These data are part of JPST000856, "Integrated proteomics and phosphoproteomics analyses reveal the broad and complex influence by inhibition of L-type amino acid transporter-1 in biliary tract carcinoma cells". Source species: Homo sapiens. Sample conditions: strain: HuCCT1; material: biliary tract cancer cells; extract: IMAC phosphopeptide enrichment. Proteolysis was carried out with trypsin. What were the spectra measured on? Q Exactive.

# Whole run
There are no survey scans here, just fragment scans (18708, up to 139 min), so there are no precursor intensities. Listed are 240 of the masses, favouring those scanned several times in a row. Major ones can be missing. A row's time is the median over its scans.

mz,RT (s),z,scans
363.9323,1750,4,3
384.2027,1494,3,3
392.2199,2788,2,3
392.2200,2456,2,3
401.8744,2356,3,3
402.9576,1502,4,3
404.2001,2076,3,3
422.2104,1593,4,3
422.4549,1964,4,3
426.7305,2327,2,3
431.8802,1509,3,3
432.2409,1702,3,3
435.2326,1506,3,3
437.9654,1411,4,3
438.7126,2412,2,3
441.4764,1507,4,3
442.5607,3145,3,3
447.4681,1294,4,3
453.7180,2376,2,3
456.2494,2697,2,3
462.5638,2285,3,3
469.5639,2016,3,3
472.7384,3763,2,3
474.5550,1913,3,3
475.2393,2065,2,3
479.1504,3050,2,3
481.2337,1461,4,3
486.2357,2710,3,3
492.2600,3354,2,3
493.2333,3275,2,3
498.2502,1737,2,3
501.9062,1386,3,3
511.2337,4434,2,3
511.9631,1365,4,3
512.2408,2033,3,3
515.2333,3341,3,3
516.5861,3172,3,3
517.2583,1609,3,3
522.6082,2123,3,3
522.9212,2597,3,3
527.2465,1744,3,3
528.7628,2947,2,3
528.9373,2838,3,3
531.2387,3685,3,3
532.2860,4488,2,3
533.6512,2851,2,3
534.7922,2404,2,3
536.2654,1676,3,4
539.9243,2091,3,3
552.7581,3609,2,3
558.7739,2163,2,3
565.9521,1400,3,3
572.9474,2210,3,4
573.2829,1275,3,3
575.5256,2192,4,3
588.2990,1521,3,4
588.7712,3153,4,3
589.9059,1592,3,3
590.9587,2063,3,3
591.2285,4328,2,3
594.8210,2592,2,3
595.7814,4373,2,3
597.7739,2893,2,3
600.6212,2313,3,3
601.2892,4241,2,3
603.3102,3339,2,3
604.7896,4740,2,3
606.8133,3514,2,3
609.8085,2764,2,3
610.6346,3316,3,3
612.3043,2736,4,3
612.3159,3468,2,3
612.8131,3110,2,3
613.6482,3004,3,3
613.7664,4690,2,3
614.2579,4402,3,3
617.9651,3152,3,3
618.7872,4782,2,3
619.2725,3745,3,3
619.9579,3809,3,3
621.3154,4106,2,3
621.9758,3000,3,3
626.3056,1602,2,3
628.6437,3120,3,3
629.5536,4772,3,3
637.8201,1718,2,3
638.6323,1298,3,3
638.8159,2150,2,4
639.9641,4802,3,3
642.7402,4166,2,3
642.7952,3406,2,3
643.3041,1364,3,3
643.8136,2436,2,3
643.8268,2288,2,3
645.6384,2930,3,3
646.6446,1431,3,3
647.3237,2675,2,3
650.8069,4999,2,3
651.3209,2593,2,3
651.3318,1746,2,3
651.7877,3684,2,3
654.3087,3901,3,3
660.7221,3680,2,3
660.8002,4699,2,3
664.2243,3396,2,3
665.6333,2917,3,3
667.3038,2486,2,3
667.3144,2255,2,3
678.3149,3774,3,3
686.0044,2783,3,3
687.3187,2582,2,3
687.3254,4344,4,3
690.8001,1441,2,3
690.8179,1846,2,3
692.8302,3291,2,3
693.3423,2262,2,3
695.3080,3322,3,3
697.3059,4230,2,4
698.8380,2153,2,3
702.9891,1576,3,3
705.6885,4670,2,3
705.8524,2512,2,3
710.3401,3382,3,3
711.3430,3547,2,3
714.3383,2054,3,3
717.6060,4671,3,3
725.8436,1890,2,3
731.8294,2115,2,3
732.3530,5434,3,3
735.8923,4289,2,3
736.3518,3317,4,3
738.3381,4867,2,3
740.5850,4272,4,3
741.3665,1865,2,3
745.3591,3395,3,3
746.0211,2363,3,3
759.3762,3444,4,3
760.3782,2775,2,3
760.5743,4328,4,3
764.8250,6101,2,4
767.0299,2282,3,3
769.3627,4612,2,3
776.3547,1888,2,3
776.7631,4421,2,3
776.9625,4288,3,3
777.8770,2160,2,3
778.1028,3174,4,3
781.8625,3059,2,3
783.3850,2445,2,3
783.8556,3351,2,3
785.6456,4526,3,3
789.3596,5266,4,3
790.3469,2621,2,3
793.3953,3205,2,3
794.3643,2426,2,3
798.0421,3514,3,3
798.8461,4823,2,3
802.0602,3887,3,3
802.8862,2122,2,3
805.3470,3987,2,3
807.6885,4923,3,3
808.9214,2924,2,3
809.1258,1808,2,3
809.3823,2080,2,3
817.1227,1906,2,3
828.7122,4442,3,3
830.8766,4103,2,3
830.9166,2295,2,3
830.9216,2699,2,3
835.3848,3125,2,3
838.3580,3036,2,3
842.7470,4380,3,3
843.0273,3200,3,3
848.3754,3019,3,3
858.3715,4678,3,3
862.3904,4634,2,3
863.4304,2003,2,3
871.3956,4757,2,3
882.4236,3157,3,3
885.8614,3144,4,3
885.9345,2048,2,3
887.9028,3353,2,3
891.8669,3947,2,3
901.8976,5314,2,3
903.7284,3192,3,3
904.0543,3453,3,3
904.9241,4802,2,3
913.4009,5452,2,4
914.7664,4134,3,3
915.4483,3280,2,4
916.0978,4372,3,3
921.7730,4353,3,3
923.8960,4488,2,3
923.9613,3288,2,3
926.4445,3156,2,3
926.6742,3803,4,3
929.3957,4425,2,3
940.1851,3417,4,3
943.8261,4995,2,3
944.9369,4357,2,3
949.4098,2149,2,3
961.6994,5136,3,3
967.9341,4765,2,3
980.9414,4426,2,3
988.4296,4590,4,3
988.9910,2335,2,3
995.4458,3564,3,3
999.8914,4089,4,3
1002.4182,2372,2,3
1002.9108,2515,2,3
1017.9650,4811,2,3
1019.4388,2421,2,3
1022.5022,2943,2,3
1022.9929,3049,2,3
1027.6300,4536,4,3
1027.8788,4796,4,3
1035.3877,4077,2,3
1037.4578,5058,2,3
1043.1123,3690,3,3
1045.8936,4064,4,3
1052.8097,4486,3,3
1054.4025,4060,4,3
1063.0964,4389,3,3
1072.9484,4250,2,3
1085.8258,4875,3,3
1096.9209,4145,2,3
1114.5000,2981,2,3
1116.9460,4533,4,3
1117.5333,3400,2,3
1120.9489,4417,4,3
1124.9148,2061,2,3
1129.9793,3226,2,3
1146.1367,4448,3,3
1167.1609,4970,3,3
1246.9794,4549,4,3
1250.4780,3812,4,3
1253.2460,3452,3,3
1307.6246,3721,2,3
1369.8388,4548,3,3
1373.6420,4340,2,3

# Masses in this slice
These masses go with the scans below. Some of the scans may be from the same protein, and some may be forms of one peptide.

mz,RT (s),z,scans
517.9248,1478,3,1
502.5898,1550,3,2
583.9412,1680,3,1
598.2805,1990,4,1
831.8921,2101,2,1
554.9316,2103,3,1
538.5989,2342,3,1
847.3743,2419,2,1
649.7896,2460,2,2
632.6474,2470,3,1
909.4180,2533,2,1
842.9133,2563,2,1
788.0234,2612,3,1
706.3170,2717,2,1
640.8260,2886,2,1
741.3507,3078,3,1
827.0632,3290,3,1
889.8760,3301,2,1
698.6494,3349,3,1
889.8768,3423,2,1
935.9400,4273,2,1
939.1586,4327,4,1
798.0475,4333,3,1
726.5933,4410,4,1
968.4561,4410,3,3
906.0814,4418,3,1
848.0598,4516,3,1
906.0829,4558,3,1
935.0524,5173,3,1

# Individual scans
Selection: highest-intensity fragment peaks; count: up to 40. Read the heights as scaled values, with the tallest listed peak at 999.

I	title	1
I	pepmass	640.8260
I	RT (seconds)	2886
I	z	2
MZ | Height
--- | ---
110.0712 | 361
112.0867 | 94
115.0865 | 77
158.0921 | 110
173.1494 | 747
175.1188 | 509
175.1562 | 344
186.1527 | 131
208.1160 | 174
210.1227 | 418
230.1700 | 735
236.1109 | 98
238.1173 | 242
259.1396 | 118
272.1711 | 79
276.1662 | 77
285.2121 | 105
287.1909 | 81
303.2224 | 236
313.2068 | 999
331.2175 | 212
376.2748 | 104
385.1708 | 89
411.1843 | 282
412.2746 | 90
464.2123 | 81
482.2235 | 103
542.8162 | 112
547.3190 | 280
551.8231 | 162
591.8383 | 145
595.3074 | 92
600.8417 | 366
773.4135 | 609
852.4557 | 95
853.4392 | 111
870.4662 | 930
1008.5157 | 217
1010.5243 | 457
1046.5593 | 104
Putative IDs:
1) [TMT6plex]-T[Phospho]PPESAITR (firm)
Protein: Tight junction protein 1 (TJP1, Q07157)
Fragment annotation: 175.1188 = y1 +R; 276.1662 = y2 +T; 547.3190 = y5 +SAI; 773.4135 = y7 +PE; 870.4662 = y8 +P; 411.1843 = b1 +[TMT6plex]-T[Phospho]; 158.0921 = y1-NH3; 259.1396 = y2-NH3; 852.4557 = y8-H2O; 853.4392 = y8-NH3; 591.8383 = prec-H3PO4^2; 385.1708 = internal PESA; 482.2235 = internal PPESA; 595.3074 = internal PPESAI; 112.0867 = Imm-R-NH3; 230.1700 = tag ion

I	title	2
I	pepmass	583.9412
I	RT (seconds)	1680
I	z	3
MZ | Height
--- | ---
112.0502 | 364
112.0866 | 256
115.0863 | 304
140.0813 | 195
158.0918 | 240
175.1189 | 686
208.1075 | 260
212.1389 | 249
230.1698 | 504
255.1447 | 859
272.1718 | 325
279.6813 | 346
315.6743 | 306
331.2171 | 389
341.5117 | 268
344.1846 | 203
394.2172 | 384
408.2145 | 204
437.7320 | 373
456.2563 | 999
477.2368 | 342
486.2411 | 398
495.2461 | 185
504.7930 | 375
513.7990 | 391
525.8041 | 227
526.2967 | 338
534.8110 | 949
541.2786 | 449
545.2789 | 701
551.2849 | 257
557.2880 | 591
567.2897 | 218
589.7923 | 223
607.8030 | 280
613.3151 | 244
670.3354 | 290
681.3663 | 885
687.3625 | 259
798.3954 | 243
Putative IDs:
1) [TMT6plex]-ERDGQSS[Phospho]PQPSPR (good)
2) [TMT6plex]-ERDGQS[Phospho]SPQPSPR (speculative)
Too few site-determining ions to place the modification firmly.
Protein: F-actin-uncapping protein LRRC16A (CARMIL1, Q5VZK9)
Fragment annotation (first sequence): 175.1189 = y1 +R; 272.1718 = y2 +P; 456.2563 = y4 +PS; 681.3663 = y6 +PQ; 315.6743 = b3^2 +[TMT6plex]-ERD; 687.3625 = b4 +G; 344.1846 = b4^2; 408.2145 = b5^2 +Q; 158.0918 = y1-NH3; 255.1447 = y2-NH3; 567.2897 = y5-NH3; 613.3151 = b3-NH3; 670.3354 = b4-NH3; 798.3954 = b5-NH3; 486.2411 = b7-H3PO4^2; 331.2171 = a1; 551.2849 = prec-H3PO4^3; 112.0866 = Imm-R-NH3; 230.1698 = tag ion

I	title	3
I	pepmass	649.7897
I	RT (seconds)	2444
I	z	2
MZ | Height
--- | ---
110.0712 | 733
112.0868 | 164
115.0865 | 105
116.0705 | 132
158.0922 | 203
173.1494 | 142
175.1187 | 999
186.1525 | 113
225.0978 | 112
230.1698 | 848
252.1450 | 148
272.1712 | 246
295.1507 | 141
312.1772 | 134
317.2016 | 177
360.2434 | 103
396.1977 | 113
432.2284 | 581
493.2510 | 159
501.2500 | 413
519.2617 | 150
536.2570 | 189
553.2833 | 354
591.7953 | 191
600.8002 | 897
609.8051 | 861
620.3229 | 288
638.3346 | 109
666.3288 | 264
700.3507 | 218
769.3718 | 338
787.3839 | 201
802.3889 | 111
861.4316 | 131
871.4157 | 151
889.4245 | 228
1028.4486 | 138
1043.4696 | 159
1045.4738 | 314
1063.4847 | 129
Putative IDs:
1) [TMT6plex]-SDS[Phospho]FPGSHR (firm)
Protein: Rho guanine nucleotide exchange factor 5 (ARHGEF5, Q12774)
Fragment annotation: 175.1187 = y1 +R; 312.1772 = y2 +H; 553.2833 = y5 +PGS; 700.3507 = y6 +F; 317.2016 = b1 +[TMT6plex]-S; 432.2284 = b2 +D; 158.0922 = y1-NH3; 295.1507 = y2-NH3; 536.2570 = y5-NH3; 769.3718 = y7-H3PO4; 501.2500 = b3-H3PO4; 802.3889 = b6-H3PO4; 889.4245 = b7-H3PO4; 600.8002 = prec-H3PO4^2; 225.0978 = internal SH; 110.0712 = Imm-H; 112.0868 = Imm-R-NH3; 230.1698 = tag ion

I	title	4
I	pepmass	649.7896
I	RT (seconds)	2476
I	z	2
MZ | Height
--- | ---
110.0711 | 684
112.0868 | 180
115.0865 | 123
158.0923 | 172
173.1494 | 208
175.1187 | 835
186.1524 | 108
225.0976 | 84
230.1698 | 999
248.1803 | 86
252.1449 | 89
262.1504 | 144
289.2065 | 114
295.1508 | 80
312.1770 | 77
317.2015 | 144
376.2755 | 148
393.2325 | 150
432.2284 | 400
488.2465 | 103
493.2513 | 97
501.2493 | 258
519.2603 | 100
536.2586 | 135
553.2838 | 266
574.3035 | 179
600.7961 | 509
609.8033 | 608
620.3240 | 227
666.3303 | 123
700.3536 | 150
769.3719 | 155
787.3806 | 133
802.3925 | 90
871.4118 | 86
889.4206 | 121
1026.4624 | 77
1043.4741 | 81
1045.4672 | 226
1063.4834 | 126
The same precursor as scan 3. The peaks in common include that scan's b1, b2, y1, y2, y5 and y6.
Putative IDs:
1) [TMT6plex]-SDS[Phospho]FPGSHR (firm)
Protein: Rho guanine nucleotide exchange factor 5 (ARHGEF5, Q12774)
Fragment annotation: 175.1187 = y1 +R; 312.1770 = y2 +H; 553.2838 = y5 +PGS; 700.3536 = y6 +F; 317.2015 = b1 +[TMT6plex]-S; 432.2284 = b2 +D; 158.0923 = y1-NH3; 295.1508 = y2-NH3; 536.2586 = y5-NH3; 769.3719 = y7-H3PO4; 501.2493 = b3-H3PO4; 802.3925 = b6-H3PO4; 889.4206 = b7-H3PO4; 289.2065 = a1; 600.7961 = prec-H3PO4^2; 225.0976 = internal SH; 110.0711 = Imm-H; 112.0868 = Imm-R-NH3; 230.1698 = tag ion

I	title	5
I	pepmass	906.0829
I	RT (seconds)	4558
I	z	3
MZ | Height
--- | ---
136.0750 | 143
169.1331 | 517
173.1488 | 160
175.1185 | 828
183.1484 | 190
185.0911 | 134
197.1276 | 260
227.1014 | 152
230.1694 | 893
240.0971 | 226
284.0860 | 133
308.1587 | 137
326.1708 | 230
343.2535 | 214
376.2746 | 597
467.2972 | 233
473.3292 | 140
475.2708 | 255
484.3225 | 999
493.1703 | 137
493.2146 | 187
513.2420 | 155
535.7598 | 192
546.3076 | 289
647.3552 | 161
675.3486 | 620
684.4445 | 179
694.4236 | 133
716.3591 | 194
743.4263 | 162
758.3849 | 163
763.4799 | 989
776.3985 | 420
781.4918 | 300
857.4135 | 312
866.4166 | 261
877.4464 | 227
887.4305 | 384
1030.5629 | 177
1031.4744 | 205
Putative IDs:
1) [TMT6plex]-SGTAETEPVEQDS[Phospho]S[Phospho]QPSLPLVR (tentative)
2) [TMT6plex]-SGTAETEPVEQDS[Phospho]SQPS[Phospho]LPLVR (speculative)
3) [TMT6plex]-SGTAETEPVEQDSS[Phospho]QPS[Phospho]LPLVR (speculative)
Too few site-determining ions to place the modification firmly.
Protein: TP53-binding protein 1 (TP53BP1, Q12888), if the peptide is right
Fragment annotation (first sequence): 175.1185 = y1 +R; 484.3225 = y4 +PLV; 684.4445 = y6 +SL; 781.4918 = y7 +P; 475.2708 = b3 +[TMT6plex]-SGT; 546.3076 = b4 +A; 675.3486 = b5 +E; 776.3985 = b6 +T; 467.2972 = y4-NH3; 763.4799 = y7-H2O; 857.4135 = y15-H3PO4^2; 758.3849 = b6-H2O; 887.4305 = b7-H2O; 647.3552 = a5; 169.1331 = internal PV-CO; 185.0911 = internal PS; 197.1276 = internal PV; 227.1014 = internal EP; 308.1587 = internal EPV-H2O; 326.1708 = internal EPV; 230.1694 = tag ion

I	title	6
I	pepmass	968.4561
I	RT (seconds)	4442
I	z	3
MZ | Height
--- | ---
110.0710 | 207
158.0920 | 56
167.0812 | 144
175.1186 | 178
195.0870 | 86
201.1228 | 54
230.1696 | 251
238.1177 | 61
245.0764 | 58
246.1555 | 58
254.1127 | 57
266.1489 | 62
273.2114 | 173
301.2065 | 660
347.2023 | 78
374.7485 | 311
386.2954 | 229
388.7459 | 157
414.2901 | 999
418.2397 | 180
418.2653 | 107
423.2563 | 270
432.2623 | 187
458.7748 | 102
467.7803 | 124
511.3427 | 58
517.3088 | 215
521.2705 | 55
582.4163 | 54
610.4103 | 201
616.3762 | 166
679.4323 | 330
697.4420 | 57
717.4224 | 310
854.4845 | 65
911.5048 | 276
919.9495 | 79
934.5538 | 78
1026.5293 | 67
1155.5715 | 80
Putative IDs:
1) [TMT6plex]-AIPVSPS[Phospho]AVEEDEDEDGHTVVATAR (fair)
2) [TMT6plex]-AIPVS[Phospho]PSAVEEDEDEDGHTVVATAR (speculative)
Too few site-determining ions to place the modification firmly.
Protein: Tight junction protein 1 (TJP1, Q07157)
Fragment annotation (first sequence): 175.1186 = y1 +R; 246.1555 = y2 +A; 347.2023 = y3 +T; 418.2397 = y4 +A; 517.3088 = y5 +V; 616.3762 = y6 +V; 717.4224 = y7 +T; 854.4845 = y8 +H; 911.5048 = y9 +G; 1026.5293 = y10 +D; 1155.5715 = y11 +E; 301.2065 = b1 +[TMT6plex]-A; 414.2901 = b2 +I; 511.3427 = b3 +P; 610.4103 = b4 +V; 697.4420 = b5 +S; 158.0920 = y1-NH3; 679.4323 = b5-H2O; 934.5538 = b8-H3PO4; 273.2114 = a1; 386.2954 = a2; 582.4163 = a4; 195.0870 = internal GH; 201.1228 = internal TV; 245.0764 = internal ED; 110.0710 = Imm-H; 230.1696 = tag ion

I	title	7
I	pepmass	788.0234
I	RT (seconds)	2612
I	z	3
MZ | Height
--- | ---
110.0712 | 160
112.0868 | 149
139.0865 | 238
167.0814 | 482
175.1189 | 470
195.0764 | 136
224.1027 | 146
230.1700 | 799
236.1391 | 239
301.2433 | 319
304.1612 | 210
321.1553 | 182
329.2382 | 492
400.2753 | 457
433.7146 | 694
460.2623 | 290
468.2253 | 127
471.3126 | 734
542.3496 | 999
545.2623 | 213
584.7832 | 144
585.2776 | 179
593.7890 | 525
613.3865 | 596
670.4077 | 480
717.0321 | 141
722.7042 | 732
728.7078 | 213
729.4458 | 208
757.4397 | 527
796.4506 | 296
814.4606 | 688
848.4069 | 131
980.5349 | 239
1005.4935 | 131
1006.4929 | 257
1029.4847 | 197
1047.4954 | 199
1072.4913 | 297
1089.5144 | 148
Putative IDs:
1) [TMT6plex]-VAAAAGSGPS[Phospho]PPGS[Phospho]PGHDRER (firm)
Protein: Phosphatidylinositol 4-kinase type 2-alpha (PI4K2A, Q9BTU6)
Fragment annotation: 175.1189 = y1 +R; 304.1612 = y2 +E; 460.2623 = y3 +R; 433.7146 = y7^2; 329.2382 = b1 +[TMT6plex]-V; 400.2753 = b2 +A; 471.3126 = b3 +A; 542.3496 = b4 +A; 613.3865 = b5 +A; 670.4077 = b6 +G; 757.4397 = b7 +S; 814.4606 = b8 +G; 848.4069 = y7-H2O; 468.2253 = y8-H3PO4^2; 1089.5144 = y10-H3PO4; 545.2623 = y10-H3PO4^2; 593.7890 = y11-H3PO4^2; 796.4506 = b8-H2O; 980.5349 = b10-H3PO4; 301.2433 = a1; 729.4458 = a7; 110.0712 = Imm-H; 112.0868 = Imm-R-NH3; 230.1700 = tag ion

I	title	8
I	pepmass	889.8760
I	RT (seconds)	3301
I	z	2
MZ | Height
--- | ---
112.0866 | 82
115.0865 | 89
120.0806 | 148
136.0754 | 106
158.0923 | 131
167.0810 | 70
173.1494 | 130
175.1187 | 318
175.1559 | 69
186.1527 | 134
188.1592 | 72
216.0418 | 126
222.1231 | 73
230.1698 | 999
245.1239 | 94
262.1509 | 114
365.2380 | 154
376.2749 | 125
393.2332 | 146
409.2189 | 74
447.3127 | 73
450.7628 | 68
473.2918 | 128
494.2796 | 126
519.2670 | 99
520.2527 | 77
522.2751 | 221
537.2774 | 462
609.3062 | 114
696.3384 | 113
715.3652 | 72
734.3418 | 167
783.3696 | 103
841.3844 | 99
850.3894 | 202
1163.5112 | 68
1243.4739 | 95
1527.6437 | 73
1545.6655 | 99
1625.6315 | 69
Putative IDs:
1) [TMT6plex]-YESSSY[Phospho]TDQFSR (fair)
2) [TMT6plex]-YESSSYT[Phospho]DQFSR (speculative)
3) [TMT6plex]-YESSS[Phospho]YTDQFSR (speculative)
Too few site-determining ions to place the modification firmly.
Protein: Tight junction protein 1 (TJP1, Q07157)
Fragment annotation (first sequence): 175.1187 = y1 +R; 262.1509 = y2 +S; 409.2189 = y3 +F; 537.2774 = y4 +Q; 393.2332 = b1 +[TMT6plex]-Y; 522.2751 = b2 +E; 609.3062 = b3 +S; 696.3384 = b4 +S; 783.3696 = b5 +S; 158.0923 = y1-NH3; 245.1239 = y2-NH3; 519.2670 = y4-H2O; 520.2527 = y4-NH3; 365.2380 = a1; 494.2796 = a2; 112.0866 = Imm-R-NH3; 120.0806 = Imm-F; 136.0754 = Imm-Y; 216.0418 = Imm-Y(ph); 230.1698 = tag ion

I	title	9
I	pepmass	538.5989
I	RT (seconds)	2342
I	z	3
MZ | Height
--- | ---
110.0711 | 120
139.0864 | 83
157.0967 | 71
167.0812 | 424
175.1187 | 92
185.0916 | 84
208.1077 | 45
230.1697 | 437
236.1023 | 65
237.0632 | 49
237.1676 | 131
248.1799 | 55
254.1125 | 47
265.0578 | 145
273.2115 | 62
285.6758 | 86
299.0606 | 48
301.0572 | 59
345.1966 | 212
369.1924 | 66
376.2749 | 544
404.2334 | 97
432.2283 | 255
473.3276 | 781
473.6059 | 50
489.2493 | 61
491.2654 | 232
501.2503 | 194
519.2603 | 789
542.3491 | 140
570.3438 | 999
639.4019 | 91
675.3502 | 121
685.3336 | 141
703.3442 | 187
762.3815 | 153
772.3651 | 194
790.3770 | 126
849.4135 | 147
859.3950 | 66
Putative IDs:
1) [TMT6plex]-DSSPSSSPS[Phospho]PK[TMT6plex] (firm)
Protein: Rab11 family-interacting protein 1 (RAB11FIP1, Q6WKZ4)
Fragment annotation: 376.2749 = y1 +K[TMT6plex]; 473.3276 = y2 +P; 237.1676 = y2^2; 369.1924 = y4^2 +PS[Phospho]; 345.1966 = b1 +[TMT6plex]-D; 432.2283 = b2 +S; 519.2603 = b3 +S; 703.3442 = b5 +PS; 790.3770 = b6 +S; 542.3491 = y3-H3PO4; 639.4019 = y4-H3PO4; 501.2503 = b3-H2O; 685.3336 = b5-H2O; 772.3651 = b6-H2O; 859.3950 = b7-H2O; 404.2334 = a2; 491.2654 = a3; 675.3502 = a5; 762.3815 = a6; 157.0967 = internal SP-CO; 167.0812 = internal SP-H2O; 185.0916 = internal SP; 237.0632 = internal PS[Phospho]-CO; 265.0578 = internal PS[Phospho]; 230.1697 = tag ion

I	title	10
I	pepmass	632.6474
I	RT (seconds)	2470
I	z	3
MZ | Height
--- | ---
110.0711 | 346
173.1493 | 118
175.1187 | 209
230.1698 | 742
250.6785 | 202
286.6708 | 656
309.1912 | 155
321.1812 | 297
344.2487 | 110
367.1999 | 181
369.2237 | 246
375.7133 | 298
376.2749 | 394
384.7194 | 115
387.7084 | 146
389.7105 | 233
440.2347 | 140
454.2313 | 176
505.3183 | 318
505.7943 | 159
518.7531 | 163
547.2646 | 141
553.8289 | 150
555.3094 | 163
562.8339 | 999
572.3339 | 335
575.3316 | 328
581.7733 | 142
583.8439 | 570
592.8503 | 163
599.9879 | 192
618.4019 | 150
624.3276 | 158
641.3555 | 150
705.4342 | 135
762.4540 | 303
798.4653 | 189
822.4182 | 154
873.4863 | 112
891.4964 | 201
Putative IDs:
1) [TMT6plex]-RADS[Phospho]HEEGSLEK[TMT6plex] (firm)
Protein: BCL-6 corepressor-like protein 1 (BCORL1, Q5H9F3)
Fragment annotation: 376.2749 = y1 +K[TMT6plex]; 505.3183 = y2 +E; 618.4019 = y3 +L; 705.4342 = y4 +S; 762.4540 = y5 +G; 891.4964 = y6 +E; 572.3339 = b3 +[TMT6plex]-RAD; 286.6708 = b3^2; 873.4863 = y6-H2O; 555.3094 = b3-NH3; 641.3555 = b4-H3PO4; 321.1812 = b4-H3PO4^2; 389.7105 = b5-H3PO4^2; 454.2313 = b6-H3PO4^2; 518.7531 = b7-H3PO4^2; 547.2646 = b8-H3PO4^2; 599.9879 = prec-H3PO4^3; 110.0711 = Imm-H; 230.1698 = tag ion

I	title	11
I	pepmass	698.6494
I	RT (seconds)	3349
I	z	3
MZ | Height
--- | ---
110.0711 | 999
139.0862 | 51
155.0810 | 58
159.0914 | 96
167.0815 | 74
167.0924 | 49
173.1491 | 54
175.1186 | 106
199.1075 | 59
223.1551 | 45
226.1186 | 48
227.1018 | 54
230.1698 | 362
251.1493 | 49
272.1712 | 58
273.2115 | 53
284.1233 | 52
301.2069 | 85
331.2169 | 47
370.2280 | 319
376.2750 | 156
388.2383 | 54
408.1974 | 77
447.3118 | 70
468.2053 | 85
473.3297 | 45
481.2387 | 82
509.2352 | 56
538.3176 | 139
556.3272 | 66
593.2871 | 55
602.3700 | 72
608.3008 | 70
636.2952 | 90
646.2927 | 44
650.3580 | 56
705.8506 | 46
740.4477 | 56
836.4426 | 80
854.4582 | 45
Putative IDs:
1) [TMT6plex]-AS[Phospho]PAPGSGHPEGPGAHLDM (good)
Protein: Mitochondrial import receptor subunit TOM70 (TOMM70, O94826)
Fragment annotation: 301.2069 = b1 +[TMT6plex]-A; 468.2053 = b2 +S[Phospho]; 636.2952 = b4 +PA; 370.2280 = b2-H3PO4; 538.3176 = b4-H3PO4; 836.4426 = b8-H3PO4; 705.8506 = b14-H3PO4^2; 273.2115 = a1; 608.3008 = a4; 155.0810 = internal PG; 199.1075 = internal PE-CO; 223.1551 = internal HL-CO; 226.1186 = internal APG; 227.1018 = internal PE; 251.1493 = internal HL; 284.1233 = internal PEG; 509.2352 = internal PEGPGA; 110.0711 = Imm-H; 230.1698 = tag ion

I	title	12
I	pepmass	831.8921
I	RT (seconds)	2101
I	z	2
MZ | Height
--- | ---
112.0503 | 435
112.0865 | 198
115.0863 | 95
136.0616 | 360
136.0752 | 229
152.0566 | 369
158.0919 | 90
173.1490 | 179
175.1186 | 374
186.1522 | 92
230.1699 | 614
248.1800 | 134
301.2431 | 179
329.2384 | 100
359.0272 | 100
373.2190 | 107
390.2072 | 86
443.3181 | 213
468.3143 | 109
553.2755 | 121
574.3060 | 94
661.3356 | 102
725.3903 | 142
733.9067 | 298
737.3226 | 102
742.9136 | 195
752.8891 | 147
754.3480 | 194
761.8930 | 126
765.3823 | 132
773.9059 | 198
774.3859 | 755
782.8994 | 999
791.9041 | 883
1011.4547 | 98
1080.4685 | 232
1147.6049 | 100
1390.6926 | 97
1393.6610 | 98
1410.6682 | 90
Putative IDs:
1) [TMT6plex]-VRS[Phospho]QENSYQSR (firm)
Protein: Laminin subunit gamma-2 (LAMC2, Q13753)
Fragment annotation: 175.1186 = y1 +R; 390.2072 = y3 +QS; 553.2755 = y4 +Y; 754.3480 = y6 +NS; 1011.4547 = y8 +QE; 329.2384 = b1 +[TMT6plex]-V; 158.0919 = y1-NH3; 737.3226 = y6-NH3; 1080.4685 = y9-H3PO4; 468.3143 = b2-NH3; 1390.6926 = b10-H3PO4; 301.2431 = a1; 782.8994 = prec-H3PO4^2; 112.0865 = Imm-R-NH3; 136.0752 = Imm-Y; 230.1699 = tag ion

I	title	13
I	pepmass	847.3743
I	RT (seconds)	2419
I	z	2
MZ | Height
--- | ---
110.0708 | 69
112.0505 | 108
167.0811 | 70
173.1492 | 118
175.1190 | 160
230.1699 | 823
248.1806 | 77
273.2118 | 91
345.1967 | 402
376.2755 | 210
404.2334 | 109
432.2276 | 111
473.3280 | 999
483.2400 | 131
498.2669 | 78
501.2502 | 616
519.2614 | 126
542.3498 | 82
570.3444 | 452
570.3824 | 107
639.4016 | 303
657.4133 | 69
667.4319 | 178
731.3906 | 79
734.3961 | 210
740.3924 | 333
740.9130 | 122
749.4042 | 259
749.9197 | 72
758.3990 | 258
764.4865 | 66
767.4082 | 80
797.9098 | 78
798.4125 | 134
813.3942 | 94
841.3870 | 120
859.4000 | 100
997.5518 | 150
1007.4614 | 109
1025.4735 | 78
Putative IDs:
1) [TMT6plex]-DSS[Phospho]PSSSPS[Phospho]PK[TMT6plex] (tentative)
2) [TMT6plex]-DSSPSSS[Phospho]PS[Phospho]PK[TMT6plex] (speculative)
3) [TMT6plex]-DSSPS[Phospho]SSPS[Phospho]PK[TMT6plex] (speculative)
4) [TMT6plex]-DSSPSS[Phospho]SPS[Phospho]PK[TMT6plex] (speculative)
Too few site-determining ions to place the modification firmly.
Protein: Rab11 family-interacting protein 1 (RAB11FIP1, Q6WKZ4)
Fragment annotation (first sequence): 376.2755 = y1 +K[TMT6plex]; 473.3280 = y2 +P; 345.1967 = b1 +[TMT6plex]-D; 432.2276 = b2 +S; 542.3498 = y3-H3PO4; 639.4016 = y4-H3PO4; 997.5518 = y8-H3PO4; 501.2502 = b3-H3PO4; 859.4000 = b7-H3PO4; 404.2334 = a2; 230.1699 = tag ion

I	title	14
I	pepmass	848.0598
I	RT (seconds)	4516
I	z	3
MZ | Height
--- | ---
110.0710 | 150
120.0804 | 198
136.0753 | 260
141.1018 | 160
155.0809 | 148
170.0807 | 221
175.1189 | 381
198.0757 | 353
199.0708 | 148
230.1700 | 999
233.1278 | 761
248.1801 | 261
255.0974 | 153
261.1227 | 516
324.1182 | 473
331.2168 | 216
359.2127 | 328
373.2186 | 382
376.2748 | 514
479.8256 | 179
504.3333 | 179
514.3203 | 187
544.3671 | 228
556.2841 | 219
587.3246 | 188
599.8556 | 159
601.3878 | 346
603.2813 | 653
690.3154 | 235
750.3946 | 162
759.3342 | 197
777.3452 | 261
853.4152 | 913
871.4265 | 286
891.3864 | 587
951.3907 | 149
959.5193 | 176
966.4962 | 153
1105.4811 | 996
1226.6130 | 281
Putative IDs:
1) [TMT6plex]-EEDSSNVDLPYIPAENS[Phospho]PTR (firm)
Protein: ATP-dependent RNA helicase DDX42 (DDX42, Q86XP3)
Fragment annotation: 175.1189 = y1 +R; 373.2186 = y3 +PT; 951.3907 = y8; 359.2127 = b1 +[TMT6plex]-E; 603.2813 = b3 +ED; 690.3154 = b4 +S; 777.3452 = b5 +S; 891.3864 = b6 +N; 1105.4811 = b8 +VD; 556.2841 = y5-H3PO4; 853.4152 = y8-H3PO4; 966.4962 = y9-H3PO4; 1226.6130 = y11-H3PO4; 759.3342 = b5-H2O; 331.2168 = a1; 233.1278 = internal PY-CO; 261.1227 = internal PY; 136.0753 = Imm-Y; 230.1700 = tag ion

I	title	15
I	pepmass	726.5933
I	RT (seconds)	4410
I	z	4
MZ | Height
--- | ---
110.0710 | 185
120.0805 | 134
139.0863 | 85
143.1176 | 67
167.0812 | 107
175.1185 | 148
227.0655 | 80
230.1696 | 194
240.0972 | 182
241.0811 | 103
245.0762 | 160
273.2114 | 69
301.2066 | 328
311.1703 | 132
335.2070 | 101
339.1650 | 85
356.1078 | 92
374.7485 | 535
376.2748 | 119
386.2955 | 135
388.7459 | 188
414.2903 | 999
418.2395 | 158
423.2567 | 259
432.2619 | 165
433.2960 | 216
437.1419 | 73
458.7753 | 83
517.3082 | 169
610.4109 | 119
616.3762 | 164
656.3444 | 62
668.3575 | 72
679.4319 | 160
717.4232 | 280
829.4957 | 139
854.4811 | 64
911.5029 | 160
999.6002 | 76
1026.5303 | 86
Putative IDs:
1) [TMT6plex]-AIPVS[Phospho]PSAVEEDEDEDGHTVVATAR (good)
Protein: Tight junction protein 1 (TJP1, Q07157)
Fragment annotation: 175.1185 = y1 +R; 418.2395 = y4 +ATA; 517.3082 = y5 +V; 616.3762 = y6 +V; 717.4232 = y7 +T; 854.4811 = y8 +H; 911.5029 = y9 +G; 1026.5303 = y10 +D; 301.2066 = b1 +[TMT6plex]-A; 414.2903 = b2 +I; 610.4109 = b4 +PV; 679.4319 = b5-H3PO4; 273.2114 = a1; 386.2955 = a2; 227.0655 = internal ED-H2O; 245.0762 = internal ED; 110.0710 = Imm-H; 230.1696 = tag ion

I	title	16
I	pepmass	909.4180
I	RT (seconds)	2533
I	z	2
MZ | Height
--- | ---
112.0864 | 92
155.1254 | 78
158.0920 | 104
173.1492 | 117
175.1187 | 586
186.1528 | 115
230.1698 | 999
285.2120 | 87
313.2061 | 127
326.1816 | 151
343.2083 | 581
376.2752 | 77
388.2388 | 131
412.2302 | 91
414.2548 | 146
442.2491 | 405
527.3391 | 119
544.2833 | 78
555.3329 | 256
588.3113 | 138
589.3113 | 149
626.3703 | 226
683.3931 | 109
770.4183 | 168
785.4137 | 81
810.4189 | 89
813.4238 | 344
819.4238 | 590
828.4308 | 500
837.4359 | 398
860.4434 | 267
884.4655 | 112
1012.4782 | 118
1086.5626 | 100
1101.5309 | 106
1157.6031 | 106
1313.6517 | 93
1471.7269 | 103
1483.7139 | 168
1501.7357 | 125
Putative IDs:
1) [TMT6plex]-M[Oxidation]ELAGSNTTASS[Phospho]PAR (tentative)
2) [TMT6plex]-M[Oxidation]ELAGS[Phospho]NTTASSPAR (speculative)
3) [TMT6plex]-M[Oxidation]ELAGSNTT[Phospho]ASSPAR (speculative)
4) [TMT6plex]-M[Oxidation]ELAGSNT[Phospho]TASSPAR (speculative)
Too few site-determining ions to place the modification firmly.
Protein: Bromodomain adjacent to zinc finger domain protein 2A (BAZ2A, Q9UIF9)
Fragment annotation (first sequence): 175.1187 = y1 +R; 343.2083 = y3 +PA; 158.0920 = y1-NH3; 326.1816 = y3-NH3; 412.2302 = y4-H3PO4; 1101.5309 = y12-H3PO4; 442.2491 = b2-CH4SO; 555.3329 = b3-CH4SO; 626.3703 = b4-CH4SO; 683.3931 = b5-CH4SO; 884.4655 = b7-CH4SO; 1086.5626 = b9-CH4SO; 1157.6031 = b10-CH4SO; 860.4434 = prec-H3PO4^2; 112.0864 = Imm-R-NH3; 230.1698 = tag ion

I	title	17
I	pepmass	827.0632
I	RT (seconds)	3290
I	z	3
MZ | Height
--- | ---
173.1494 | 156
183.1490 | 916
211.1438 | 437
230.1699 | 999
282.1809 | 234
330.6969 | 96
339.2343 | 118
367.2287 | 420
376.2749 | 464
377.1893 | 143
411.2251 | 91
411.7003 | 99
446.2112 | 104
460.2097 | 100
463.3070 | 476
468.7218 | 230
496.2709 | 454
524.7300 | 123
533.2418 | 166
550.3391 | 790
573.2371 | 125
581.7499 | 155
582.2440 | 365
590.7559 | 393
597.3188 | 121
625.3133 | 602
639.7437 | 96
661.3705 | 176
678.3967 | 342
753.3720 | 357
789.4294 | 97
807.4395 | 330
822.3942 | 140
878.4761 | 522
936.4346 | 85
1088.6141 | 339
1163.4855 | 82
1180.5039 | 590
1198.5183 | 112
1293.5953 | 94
Putative IDs:
1) [TMT6plex]-HEEQS[Phospho]NEDIPIAEQSSK[TMT6plex] (firm)
Protein: TP53-binding protein 1 (TP53BP1, Q12888)
Fragment annotation: 376.2749 = y1 +K[TMT6plex]; 463.3070 = y2 +S; 550.3391 = y3 +S; 678.3967 = y4 +Q; 807.4395 = y5 +E; 878.4761 = y6 +A; 1088.6141 = y8 +PI; 367.2287 = b1 +[TMT6plex]-H; 496.2709 = b2 +E; 625.3133 = b3 +E; 753.3720 = b4 +Q; 377.1893 = b4^2; 639.7437 = b8^2; 661.3705 = y4-NH3; 330.6969 = y4-H2O^2; 789.4294 = y5-H2O; 822.3942 = b5-H3PO4; 411.7003 = b5-H3PO4^2; 936.4346 = b6-H3PO4; 468.7218 = b6-H3PO4^2; 533.2418 = b7-H3PO4^2; 1180.5039 = b8-H3PO4; 590.7559 = b8-H3PO4^2; 1293.5953 = b9-H3PO4; 339.2343 = a1; 597.3188 = a3; 183.1490 = internal IP-CO; 211.1438 = internal IP; 282.1809 = internal PIA; 411.2251 = internal PIAE; 230.1699 = tag ion

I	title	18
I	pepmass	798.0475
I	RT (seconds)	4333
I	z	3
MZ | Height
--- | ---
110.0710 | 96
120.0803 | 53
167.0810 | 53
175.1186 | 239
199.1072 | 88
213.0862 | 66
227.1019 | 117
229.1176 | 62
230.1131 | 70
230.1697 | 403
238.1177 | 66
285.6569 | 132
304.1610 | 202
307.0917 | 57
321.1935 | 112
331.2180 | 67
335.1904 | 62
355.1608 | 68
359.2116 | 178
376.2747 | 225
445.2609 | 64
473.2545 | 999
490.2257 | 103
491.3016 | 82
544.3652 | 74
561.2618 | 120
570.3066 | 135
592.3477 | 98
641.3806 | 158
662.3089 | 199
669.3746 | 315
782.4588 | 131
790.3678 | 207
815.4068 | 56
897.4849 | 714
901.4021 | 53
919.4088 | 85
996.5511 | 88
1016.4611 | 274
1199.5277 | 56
Putative IDs:
1) [TMT6plex]-ENPVLDVVS[Phospho]NPEQTAGEER (firm)
Protein: TP53-binding protein 1 (TP53BP1, Q12888)
Fragment annotation: 175.1186 = y1 +R; 304.1610 = y2 +E; 490.2257 = y4 +GE; 561.2618 = y5 +A; 662.3089 = y6 +T; 790.3678 = y7 +Q; 919.4088 = y8 +E; 1016.4611 = y9 +P; 359.2116 = b1 +[TMT6plex]-E; 473.2545 = b2 +N; 570.3066 = b3 +P; 669.3746 = b4 +V; 782.4588 = b5 +L; 897.4849 = b6 +D; 996.5511 = b7 +V; 901.4021 = y8-H2O; 1199.5277 = y11-H3PO4; 331.2180 = a1; 445.2609 = a2; 641.3806 = a4; 199.1072 = internal PE-CO; 227.1019 = internal PE; 229.1176 = internal LD; 230.1131 = internal QT; 355.1608 = internal PEQ; 230.1697 = tag ion

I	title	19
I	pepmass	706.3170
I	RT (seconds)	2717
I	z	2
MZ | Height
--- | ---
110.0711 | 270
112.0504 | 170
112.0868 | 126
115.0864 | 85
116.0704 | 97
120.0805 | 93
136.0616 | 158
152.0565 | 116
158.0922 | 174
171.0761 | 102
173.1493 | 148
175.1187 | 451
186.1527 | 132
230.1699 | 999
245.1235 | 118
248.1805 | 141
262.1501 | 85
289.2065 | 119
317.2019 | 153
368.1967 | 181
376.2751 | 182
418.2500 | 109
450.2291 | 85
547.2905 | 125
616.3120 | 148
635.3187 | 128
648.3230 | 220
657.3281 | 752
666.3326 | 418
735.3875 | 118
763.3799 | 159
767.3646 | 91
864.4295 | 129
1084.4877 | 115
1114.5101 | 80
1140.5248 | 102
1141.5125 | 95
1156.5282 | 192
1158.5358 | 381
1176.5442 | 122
Putative IDs:
1) [TMT6plex]-STES[Phospho]FTSTSR (good)
2) [TMT6plex]-STESFT[Phospho]STSR (speculative)
Too few site-determining ions to place the modification firmly.
Protein: Rho guanine nucleotide exchange factor 5 (ARHGEF5, Q12774)
Fragment annotation (first sequence): 175.1187 = y1 +R; 262.1501 = y2 +S; 450.2291 = y4 +ST; 317.2019 = b1 +[TMT6plex]-S; 418.2500 = b2 +T; 547.2905 = b3 +E; 158.0922 = y1-NH3; 245.1235 = y2-NH3; 767.3646 = y7-H3PO4; 616.3120 = b4-H3PO4; 763.3799 = b5-H3PO4; 864.4295 = b6-H3PO4; 289.2065 = a1; 657.3281 = prec-H3PO4^2; 112.0868 = Imm-R-NH3; 120.0805 = Imm-F; 230.1699 = tag ion

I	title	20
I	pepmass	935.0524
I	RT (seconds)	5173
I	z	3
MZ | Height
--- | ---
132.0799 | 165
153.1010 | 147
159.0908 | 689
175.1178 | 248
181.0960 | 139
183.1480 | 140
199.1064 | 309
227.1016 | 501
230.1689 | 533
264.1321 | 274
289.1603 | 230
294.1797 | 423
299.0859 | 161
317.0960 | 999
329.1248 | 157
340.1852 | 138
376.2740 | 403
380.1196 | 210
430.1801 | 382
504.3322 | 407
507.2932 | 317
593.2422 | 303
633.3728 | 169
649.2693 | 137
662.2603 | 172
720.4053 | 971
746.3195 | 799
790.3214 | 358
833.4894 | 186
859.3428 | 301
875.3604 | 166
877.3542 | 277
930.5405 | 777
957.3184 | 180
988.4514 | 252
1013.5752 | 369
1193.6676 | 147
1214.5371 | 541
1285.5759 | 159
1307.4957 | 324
Putative IDs:
1) [TMT6plex]-C[Carbamidomethyl]S[Phospho]DSQ[Deamidated]SWEDIAPEIEPC[Carbamidomethyl]AENR (good)
Protein: TP53-binding protein 1 (TP53BP1, Q12888)
Fragment annotation: 175.1178 = y1 +R; 289.1603 = y2 +N; 649.2693 = y5 +C[Carbamidomethyl]AE; 746.3195 = y6 +P; 875.3604 = y7 +E; 988.4514 = y8 +I; 1214.5371 = y10 +PE; 1285.5759 = y11 +A; 790.3214 = b5-H3PO4; 877.3542 = b6-H3PO4; 957.3184 = b6-H2O; 1307.4957 = b9-H3PO4; 329.1248 = internal PC[Carbamidomethyl]A; 340.1852 = internal PEI; 159.0908 = Imm-W; 230.1689 = tag ion

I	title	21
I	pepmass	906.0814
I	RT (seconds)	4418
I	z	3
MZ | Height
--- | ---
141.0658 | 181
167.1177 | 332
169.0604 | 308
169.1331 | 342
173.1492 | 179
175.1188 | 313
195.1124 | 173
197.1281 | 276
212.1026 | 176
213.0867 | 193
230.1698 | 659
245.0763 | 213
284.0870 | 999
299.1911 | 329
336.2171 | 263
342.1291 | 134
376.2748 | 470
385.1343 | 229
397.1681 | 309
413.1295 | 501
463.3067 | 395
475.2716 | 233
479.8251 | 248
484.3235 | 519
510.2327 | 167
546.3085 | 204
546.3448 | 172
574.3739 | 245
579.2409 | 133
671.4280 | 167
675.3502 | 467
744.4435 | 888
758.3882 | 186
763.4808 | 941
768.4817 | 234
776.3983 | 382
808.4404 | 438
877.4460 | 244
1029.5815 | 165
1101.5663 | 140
Putative IDs:
1) [TMT6plex]-SGTAETEPVEQDS[Phospho]SQPS[Phospho]LPLVR (tentative)
2) [TMT6plex]-SGTAETEPVEQDSS[Phospho]QPS[Phospho]LPLVR (speculative)
Too few site-determining ions to place the modification firmly.
Protein: TP53-binding protein 1 (TP53BP1, Q12888)
Fragment annotation (first sequence): 175.1188 = y1 +R; 484.3235 = y4 +PLV; 475.2716 = b3 +[TMT6plex]-SGT; 546.3085 = b4 +A; 675.3502 = b5 +E; 776.3983 = b6 +T; 1101.5663 = b9 +EPV; 763.4808 = y7-H3PO4; 758.3882 = b6-H2O; 230.1698 = tag ion

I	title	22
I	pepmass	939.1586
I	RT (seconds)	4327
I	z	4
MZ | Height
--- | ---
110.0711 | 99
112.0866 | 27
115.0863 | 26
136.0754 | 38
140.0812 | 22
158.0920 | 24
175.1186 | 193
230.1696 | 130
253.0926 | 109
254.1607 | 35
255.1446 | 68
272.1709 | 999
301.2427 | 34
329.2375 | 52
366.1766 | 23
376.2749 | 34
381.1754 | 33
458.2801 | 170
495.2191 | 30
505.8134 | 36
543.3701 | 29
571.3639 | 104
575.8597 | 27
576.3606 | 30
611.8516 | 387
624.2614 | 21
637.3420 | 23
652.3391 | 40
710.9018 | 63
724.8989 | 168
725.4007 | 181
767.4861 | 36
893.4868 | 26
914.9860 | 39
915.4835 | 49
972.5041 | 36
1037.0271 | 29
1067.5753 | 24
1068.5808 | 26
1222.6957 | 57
Putative IDs:
1) [TMT6plex]-VQ[Deamidated]IPVS[Phospho]RPDPEPVS[Phospho]DNEEDSYDEEIHDPR (good)
Protein: Tight junction protein 1 (TJP1, Q07157)
Fragment annotation: 175.1186 = y1 +R; 272.1709 = y2 +P; 637.3420 = y5 +IHD; 329.2375 = b1 +[TMT6plex]-V; 458.2801 = b2 +Q[Deamidated]; 571.3639 = b3 +I; 767.4861 = b5 +PV; 158.0920 = y1-NH3; 254.1607 = y2-H2O; 255.1446 = y2-NH3; 301.2427 = a1; 543.3701 = a3; 253.0926 = internal HD; 366.1766 = internal IHD; 495.2191 = internal EIHD; 110.0711 = Imm-H; 112.0866 = Imm-R-NH3; 136.0754 = Imm-Y; 230.1696 = tag ion

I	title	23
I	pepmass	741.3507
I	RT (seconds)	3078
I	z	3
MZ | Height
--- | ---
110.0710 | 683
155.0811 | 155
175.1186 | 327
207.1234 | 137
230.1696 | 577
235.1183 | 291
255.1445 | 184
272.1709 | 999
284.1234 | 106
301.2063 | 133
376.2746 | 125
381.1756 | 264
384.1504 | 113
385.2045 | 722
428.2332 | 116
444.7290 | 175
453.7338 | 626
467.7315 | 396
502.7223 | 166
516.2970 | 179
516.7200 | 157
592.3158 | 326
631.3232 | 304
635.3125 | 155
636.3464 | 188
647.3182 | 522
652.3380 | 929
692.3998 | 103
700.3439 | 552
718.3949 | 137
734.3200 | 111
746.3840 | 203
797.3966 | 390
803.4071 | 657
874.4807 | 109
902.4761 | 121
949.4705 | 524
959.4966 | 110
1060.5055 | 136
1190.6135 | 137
Putative IDs:
1) [TMT6plex]-ATGGDS[Phospho]PHLQPAEPPGEPR (firm)
Protein: Myelin expression factor 2 (MYEF2, Q9P2K5)
Fragment annotation: 175.1186 = y1 +R; 272.1709 = y2 +P; 652.3380 = y6; 949.4705 = y9 +PAE; 1190.6135 = y11 +LQ; 301.2063 = b1 +[TMT6plex]-A; 516.2970 = b4 +TGG; 631.3232 = b5 +D; 516.7200 = b8^2 +S[Phospho]PH; 255.1445 = y2-NH3; 635.3125 = y6-NH3; 1060.5055 = y10-NH3; 700.3439 = b6-H3PO4; 797.3966 = b7-H3PO4; 467.7315 = b8-H3PO4^2; 155.0811 = internal PG; 207.1234 = internal PH-CO; 235.1183 = internal PH; 284.1234 = internal PGE; 381.1756 = internal EPPG; 110.0710 = Imm-H; 230.1696 = tag ion

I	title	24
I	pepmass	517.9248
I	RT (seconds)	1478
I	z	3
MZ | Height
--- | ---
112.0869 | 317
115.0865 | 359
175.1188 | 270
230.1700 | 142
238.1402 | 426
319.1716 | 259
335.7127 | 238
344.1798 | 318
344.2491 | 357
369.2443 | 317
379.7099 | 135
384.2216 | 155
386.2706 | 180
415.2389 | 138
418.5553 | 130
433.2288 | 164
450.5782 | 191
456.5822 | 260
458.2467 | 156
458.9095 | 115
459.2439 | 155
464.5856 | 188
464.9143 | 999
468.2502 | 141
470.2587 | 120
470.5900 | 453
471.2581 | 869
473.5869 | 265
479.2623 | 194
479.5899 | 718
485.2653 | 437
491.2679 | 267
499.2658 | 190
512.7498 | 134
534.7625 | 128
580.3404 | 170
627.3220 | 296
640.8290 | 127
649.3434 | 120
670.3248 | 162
Putative IDs:
1) [TMT6plex]-RPNTS[Phospho]PDRGSR (good)
2) [TMT6plex]-RPNT[Phospho]SPDRGSR (speculative)
Too few site-determining ions to place the modification firmly.
Protein: Zinc finger CCCH domain-containing protein 18 (ZC3H18, Q86VM9)
Fragment annotation (first sequence): 175.1188 = y1 +R; 319.1716 = y3 +GS; 238.1402 = y4^2 +R; 344.1798 = y6^2 +PD; 386.2706 = b1 +[TMT6plex]-R; 458.2467 = y4-NH3; 670.3248 = y6-NH3; 534.7625 = y10-H3PO4^2; 580.3404 = b3-NH3; 384.2216 = b5-H3PO4^2; 485.2653 = prec-H3PO4^3; 112.0869 = Imm-R-NH3; 230.1700 = tag ion

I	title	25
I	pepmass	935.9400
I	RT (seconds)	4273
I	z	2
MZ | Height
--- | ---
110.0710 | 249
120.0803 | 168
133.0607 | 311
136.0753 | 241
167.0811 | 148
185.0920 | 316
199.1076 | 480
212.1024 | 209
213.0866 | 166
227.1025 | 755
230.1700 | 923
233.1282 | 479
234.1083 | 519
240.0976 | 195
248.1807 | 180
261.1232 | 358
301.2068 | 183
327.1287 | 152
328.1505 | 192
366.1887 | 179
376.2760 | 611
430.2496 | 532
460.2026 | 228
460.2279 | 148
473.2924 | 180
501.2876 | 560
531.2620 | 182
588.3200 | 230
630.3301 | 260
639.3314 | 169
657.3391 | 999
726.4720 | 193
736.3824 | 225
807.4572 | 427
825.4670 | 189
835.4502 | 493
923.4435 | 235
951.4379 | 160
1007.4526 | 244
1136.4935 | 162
Putative IDs:
1) [TMT6plex]-AEASS[Phospho]PVPYLSPETN (firm)
Protein: Tight junction protein 1 (TJP1, Q07157)
Fragment annotation: 133.0607 = y1 +N; 234.1083 = y2 +T; 460.2026 = y4 +PE; 301.2068 = b1 +[TMT6plex]-A; 430.2496 = b2 +E; 501.2876 = b3 +A; 588.3200 = b4 +S; 951.4379 = b7 +S[Phospho]PV; 657.3391 = b5-H3PO4; 473.2924 = a3; 923.4435 = a7; 328.1505 = internal PET; 136.0753 = Imm-Y; 230.1700 = tag ion

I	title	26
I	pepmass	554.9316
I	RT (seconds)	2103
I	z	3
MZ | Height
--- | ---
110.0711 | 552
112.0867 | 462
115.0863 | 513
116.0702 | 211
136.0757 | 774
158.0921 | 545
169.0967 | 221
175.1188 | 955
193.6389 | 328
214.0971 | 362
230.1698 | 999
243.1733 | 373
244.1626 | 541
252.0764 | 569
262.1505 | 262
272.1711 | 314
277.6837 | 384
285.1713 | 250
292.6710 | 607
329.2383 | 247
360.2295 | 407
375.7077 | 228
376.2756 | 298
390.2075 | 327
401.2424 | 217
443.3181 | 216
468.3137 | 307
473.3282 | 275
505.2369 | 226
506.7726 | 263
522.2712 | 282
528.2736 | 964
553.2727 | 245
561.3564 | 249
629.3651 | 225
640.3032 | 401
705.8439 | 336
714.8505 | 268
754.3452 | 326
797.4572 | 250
The same neutral mass as scan 12, at another charge and at about the same time. Recurring here: scan 12's b1, y1, y3, y4 and y6.
Putative IDs:
1) [TMT6plex]-VRS[Phospho]QENSYQSR (firm)
Protein: Laminin subunit gamma-2 (LAMC2, Q13753)
Fragment annotation: 175.1188 = y1 +R; 262.1505 = y2 +S; 390.2075 = y3 +Q; 553.2727 = y4 +Y; 640.3032 = y5 +S; 754.3452 = y6 +N; 329.2383 = b1 +[TMT6plex]-V; 243.1733 = b2^2 +R; 158.0921 = y1-NH3; 468.3137 = b2-NH3; 277.6837 = b3-H3PO4^2; 506.7726 = b7-H3PO4^2; 522.2712 = prec-H3PO4^3; 112.0867 = Imm-R-NH3; 136.0757 = Imm-Y; 230.1698 = tag ion

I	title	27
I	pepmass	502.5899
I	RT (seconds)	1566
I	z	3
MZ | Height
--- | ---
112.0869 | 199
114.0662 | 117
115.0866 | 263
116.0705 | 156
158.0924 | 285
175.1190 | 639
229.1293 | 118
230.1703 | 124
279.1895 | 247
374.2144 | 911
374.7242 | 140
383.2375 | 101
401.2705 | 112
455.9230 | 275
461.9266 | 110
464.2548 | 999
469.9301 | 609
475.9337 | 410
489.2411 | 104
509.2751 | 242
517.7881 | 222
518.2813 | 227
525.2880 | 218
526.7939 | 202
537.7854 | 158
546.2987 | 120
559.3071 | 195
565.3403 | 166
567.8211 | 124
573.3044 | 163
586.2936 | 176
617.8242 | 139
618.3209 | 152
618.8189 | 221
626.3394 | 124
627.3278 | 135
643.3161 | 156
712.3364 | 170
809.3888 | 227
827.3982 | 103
Putative IDs:
1) [TMT6plex]-GRRPS[Phospho]GPDGAAR (firm)
Protein: Polyhomeotic-like protein 3 (PHC3, Q8NDX5)
Fragment annotation: 175.1190 = y1 +R; 374.2144 = y4 +GAA; 489.2411 = y5 +D; 586.2936 = y6 +P; 643.3161 = y7 +G; 158.0924 = y1-NH3; 229.1293 = y2-NH3; 712.3364 = y8-H3PO4; 809.3888 = y9-H3PO4; 383.2375 = b5-H3PO4^2; 517.7881 = b8-H3PO4^2; 546.2987 = b9-H3PO4^2; 469.9301 = prec-H3PO4^3; 112.0869 = Imm-R-NH3; 230.1703 = tag ion

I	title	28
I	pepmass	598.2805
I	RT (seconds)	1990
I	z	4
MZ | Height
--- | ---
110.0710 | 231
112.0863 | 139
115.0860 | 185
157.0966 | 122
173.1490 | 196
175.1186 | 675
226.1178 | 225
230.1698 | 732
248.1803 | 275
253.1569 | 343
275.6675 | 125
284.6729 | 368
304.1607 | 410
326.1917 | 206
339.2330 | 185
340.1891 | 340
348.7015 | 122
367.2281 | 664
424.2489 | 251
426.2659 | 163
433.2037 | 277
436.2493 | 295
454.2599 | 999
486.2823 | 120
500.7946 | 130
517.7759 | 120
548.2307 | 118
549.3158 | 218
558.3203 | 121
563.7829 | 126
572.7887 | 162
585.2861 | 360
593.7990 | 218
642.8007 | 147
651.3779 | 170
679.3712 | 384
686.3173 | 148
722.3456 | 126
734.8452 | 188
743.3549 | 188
Putative IDs:
1) [TMT6plex]-HSPQQPSN[Deamidated]GS[Phospho]LRSRDEER (fair)
2) [TMT6plex]-HSPQQPSNGSLRS[Phospho]RDEER at M+1 (speculative)
3) [TMT6plex]-HSPQQPSNGS[Phospho]LRSRDEER at M+1 (speculative)
Protein: Tight junction protein 1 (TJP1, Q07157)
Fragment annotation (first sequence): 175.1186 = y1 +R; 304.1607 = y2 +E; 433.2037 = y3 +E; 548.2307 = y4 +D; 367.2281 = b1 +[TMT6plex]-H; 454.2599 = b2 +S; 679.3712 = b4 +PQ; 340.1891 = b4^2; 686.3173 = y5-H2O; 593.7990 = y10-H3PO4^2; 743.3549 = y13-H3PO4^2; 436.2493 = b2-H2O; 339.2330 = a1; 426.2659 = a2; 651.3779 = a4; 226.1178 = internal PQ; 110.0710 = Imm-H; 112.0863 = Imm-R-NH3; 230.1698 = tag ion

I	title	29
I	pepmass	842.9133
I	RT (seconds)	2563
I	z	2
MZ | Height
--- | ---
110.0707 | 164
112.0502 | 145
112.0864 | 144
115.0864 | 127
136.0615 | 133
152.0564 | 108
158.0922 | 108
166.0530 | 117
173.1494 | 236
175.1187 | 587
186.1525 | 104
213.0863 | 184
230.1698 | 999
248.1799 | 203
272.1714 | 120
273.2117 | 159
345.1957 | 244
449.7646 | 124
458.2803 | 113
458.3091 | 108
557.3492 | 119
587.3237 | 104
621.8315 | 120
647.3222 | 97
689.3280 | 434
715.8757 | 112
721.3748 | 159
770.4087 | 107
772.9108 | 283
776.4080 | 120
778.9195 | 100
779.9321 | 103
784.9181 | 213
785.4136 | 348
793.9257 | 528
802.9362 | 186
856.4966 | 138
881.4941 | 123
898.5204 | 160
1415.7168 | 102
Putative IDs:
1) [TMT6plex]-DAGTDQRSS[Phospho]GIIR (tentative)
2) [TMT6plex]-DAGTDQRS[Phospho]SGIIR (speculative)
Too few site-determining ions to place the modification firmly.
Protein: Tight junction protein 1 (TJP1, Q07157), if the peptide is right
Fragment annotation (first sequence): 175.1187 = y1 +R; 458.3091 = y4 +GII; 345.1957 = b1 +[TMT6plex]-D; 689.3280 = b5; 158.0922 = y1-NH3; 898.5204 = y8-H3PO4; 449.7646 = y8-H3PO4^2; 621.8315 = y12-H3PO4^2; 793.9257 = prec-H3PO4^2; 112.0864 = Imm-R-NH3; 230.1698 = tag ion

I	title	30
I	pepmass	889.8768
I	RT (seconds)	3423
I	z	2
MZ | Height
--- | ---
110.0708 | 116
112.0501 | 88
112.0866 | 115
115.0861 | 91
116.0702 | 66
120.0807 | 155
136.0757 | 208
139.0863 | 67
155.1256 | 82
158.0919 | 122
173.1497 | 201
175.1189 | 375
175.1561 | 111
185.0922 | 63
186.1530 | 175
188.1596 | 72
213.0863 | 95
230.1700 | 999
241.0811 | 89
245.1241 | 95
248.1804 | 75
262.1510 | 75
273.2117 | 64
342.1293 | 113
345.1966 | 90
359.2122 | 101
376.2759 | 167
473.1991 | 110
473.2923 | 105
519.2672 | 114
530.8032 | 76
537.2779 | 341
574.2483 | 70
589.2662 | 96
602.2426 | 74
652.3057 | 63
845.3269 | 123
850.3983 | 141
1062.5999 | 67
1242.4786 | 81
Putative IDs:
1) [TMT6plex]-Y[Phospho]ESSSYTDQFSR (firm)
Protein: Tight junction protein 1 (TJP1, Q07157)
Fragment annotation: 175.1189 = y1 +R; 262.1510 = y2 +S; 537.2779 = y4 +QF; 652.3057 = y5 +D; 473.1991 = b1 +[TMT6plex]-Y[Phospho]; 602.2426 = b2 +E; 1242.4786 = b8; 158.0919 = y1-NH3; 245.1241 = y2-NH3; 519.2672 = y4-H2O; 845.3269 = b5-H2O; 574.2483 = a2; 112.0866 = Imm-R-NH3; 120.0807 = Imm-F; 136.0757 = Imm-Y; 230.1700 = tag ion

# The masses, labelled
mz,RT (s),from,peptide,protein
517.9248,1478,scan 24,[TMT6plex]-RPNTS[Phospho]PDRGSR (site uncertain),ZC3H18
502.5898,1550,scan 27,[TMT6plex]-GRRPS[Phospho]GPDGAAR,PHC3
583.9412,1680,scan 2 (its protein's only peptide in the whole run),[TMT6plex]-ERDGQSS[Phospho]PQPSPR (site uncertain),CARMIL1 (rests on one peptide)
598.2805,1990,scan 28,[TMT6plex]-HSPQQPSN[Deamidated]GS[Phospho]LRSRDEER (modification uncertain),TJP1
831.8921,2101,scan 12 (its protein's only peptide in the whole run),[TMT6plex]-VRS[Phospho]QENSYQSR,LAMC2 (rests on one peptide)
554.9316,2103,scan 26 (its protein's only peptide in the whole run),[TMT6plex]-VRS[Phospho]QENSYQSR,LAMC2 (rests on one peptide)
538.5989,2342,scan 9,[TMT6plex]-DSSPSSSPS[Phospho]PK[TMT6plex],RAB11FIP1
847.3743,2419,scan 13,[TMT6plex]-DSS[Phospho]PSSSPS[Phospho]PK[TMT6plex] (site uncertain),RAB11FIP1
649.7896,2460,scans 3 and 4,[TMT6plex]-SDS[Phospho]FPGSHR,ARHGEF5
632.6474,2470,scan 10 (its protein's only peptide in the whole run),[TMT6plex]-RADS[Phospho]HEEGSLEK[TMT6plex],BCORL1 (rests on one peptide)
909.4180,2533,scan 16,[TMT6plex]-M[Oxidation]ELAGSNTTASS[Phospho]PAR (site uncertain),BAZ2A
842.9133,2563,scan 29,[TMT6plex]-DAGTDQRSS[Phospho]GIIR (uncertain),"TJP1, if the peptide is right"
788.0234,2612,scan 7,[TMT6plex]-VAAAAGSGPS[Phospho]PPGS[Phospho]PGHDRER,PI4K2A
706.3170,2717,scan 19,[TMT6plex]-STES[Phospho]FTSTSR (site uncertain),ARHGEF5
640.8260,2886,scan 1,[TMT6plex]-T[Phospho]PPESAITR,TJP1
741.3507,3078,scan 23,[TMT6plex]-ATGGDS[Phospho]PHLQPAEPPGEPR,MYEF2
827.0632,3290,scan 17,[TMT6plex]-HEEQS[Phospho]NEDIPIAEQSSK[TMT6plex],TP53BP1
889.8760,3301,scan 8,[TMT6plex]-YESSSY[Phospho]TDQFSR (site uncertain),TJP1
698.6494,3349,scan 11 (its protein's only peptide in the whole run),[TMT6plex]-AS[Phospho]PAPGSGHPEGPGAHLDM,TOMM70 (rests on one peptide)
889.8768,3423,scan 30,[TMT6plex]-Y[Phospho]ESSSYTDQFSR,TJP1
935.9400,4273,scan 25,[TMT6plex]-AEASS[Phospho]PVPYLSPETN,TJP1
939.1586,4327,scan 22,[TMT6plex]-VQ[Deamidated]IPVS[Phospho]RPDPEPVS[Phospho]DNEEDSYDEEIHDPR,TJP1
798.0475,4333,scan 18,[TMT6plex]-ENPVLDVVS[Phospho]NPEQTAGEER,TP53BP1
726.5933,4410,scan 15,[TMT6plex]-AIPVS[Phospho]PSAVEEDEDEDGHTVVATAR,TJP1
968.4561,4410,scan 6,[TMT6plex]-AIPVSPS[Phospho]AVEEDEDEDGHTVVATAR (site uncertain),TJP1
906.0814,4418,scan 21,[TMT6plex]-SGTAETEPVEQDS[Phospho]SQPS[Phospho]LPLVR (site uncertain),TP53BP1
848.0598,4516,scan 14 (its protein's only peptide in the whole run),[TMT6plex]-EEDSSNVDLPYIPAENS[Phospho]PTR,DDX42 (rests on one peptide)
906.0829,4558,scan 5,[TMT6plex]-SGTAETEPVEQDS[Phospho]S[Phospho]QPSLPLVR (uncertain),"TP53BP1, if the peptide is right"
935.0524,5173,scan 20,[TMT6plex]-C[Carbamidomethyl]S[Phospho]DSQ[Deamidated]SWEDIAPEIEPC[Carbamidomethyl]AENR,TP53BP1

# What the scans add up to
- Scans 1, 6, 8, 15, 22, 25, 28 and 30: 6 peptides of Tight junction protein 1 (TJP1, Q07157). These scans cover residues 112-140, 328-345, 868-876, 923-937, 1061-1072 and 1613-1637 of its 1748 residues. Scan 29 may belong here too.
- Scans 3, 4 and 19: 2 peptides of Rho guanine nucleotide exchange factor 5 (ARHGEF5, Q12774). These scans cover residues 604-612 and 905-914 of its 1597 residues.
- Scans 17, 18, 20 and 21: 4 peptides of TP53-binding protein 1 (TP53BP1, Q12888). These scans cover residues 55-73, 218-234, 781-801 and 818-839 of its 1972 residues. Scan 5 may belong here too.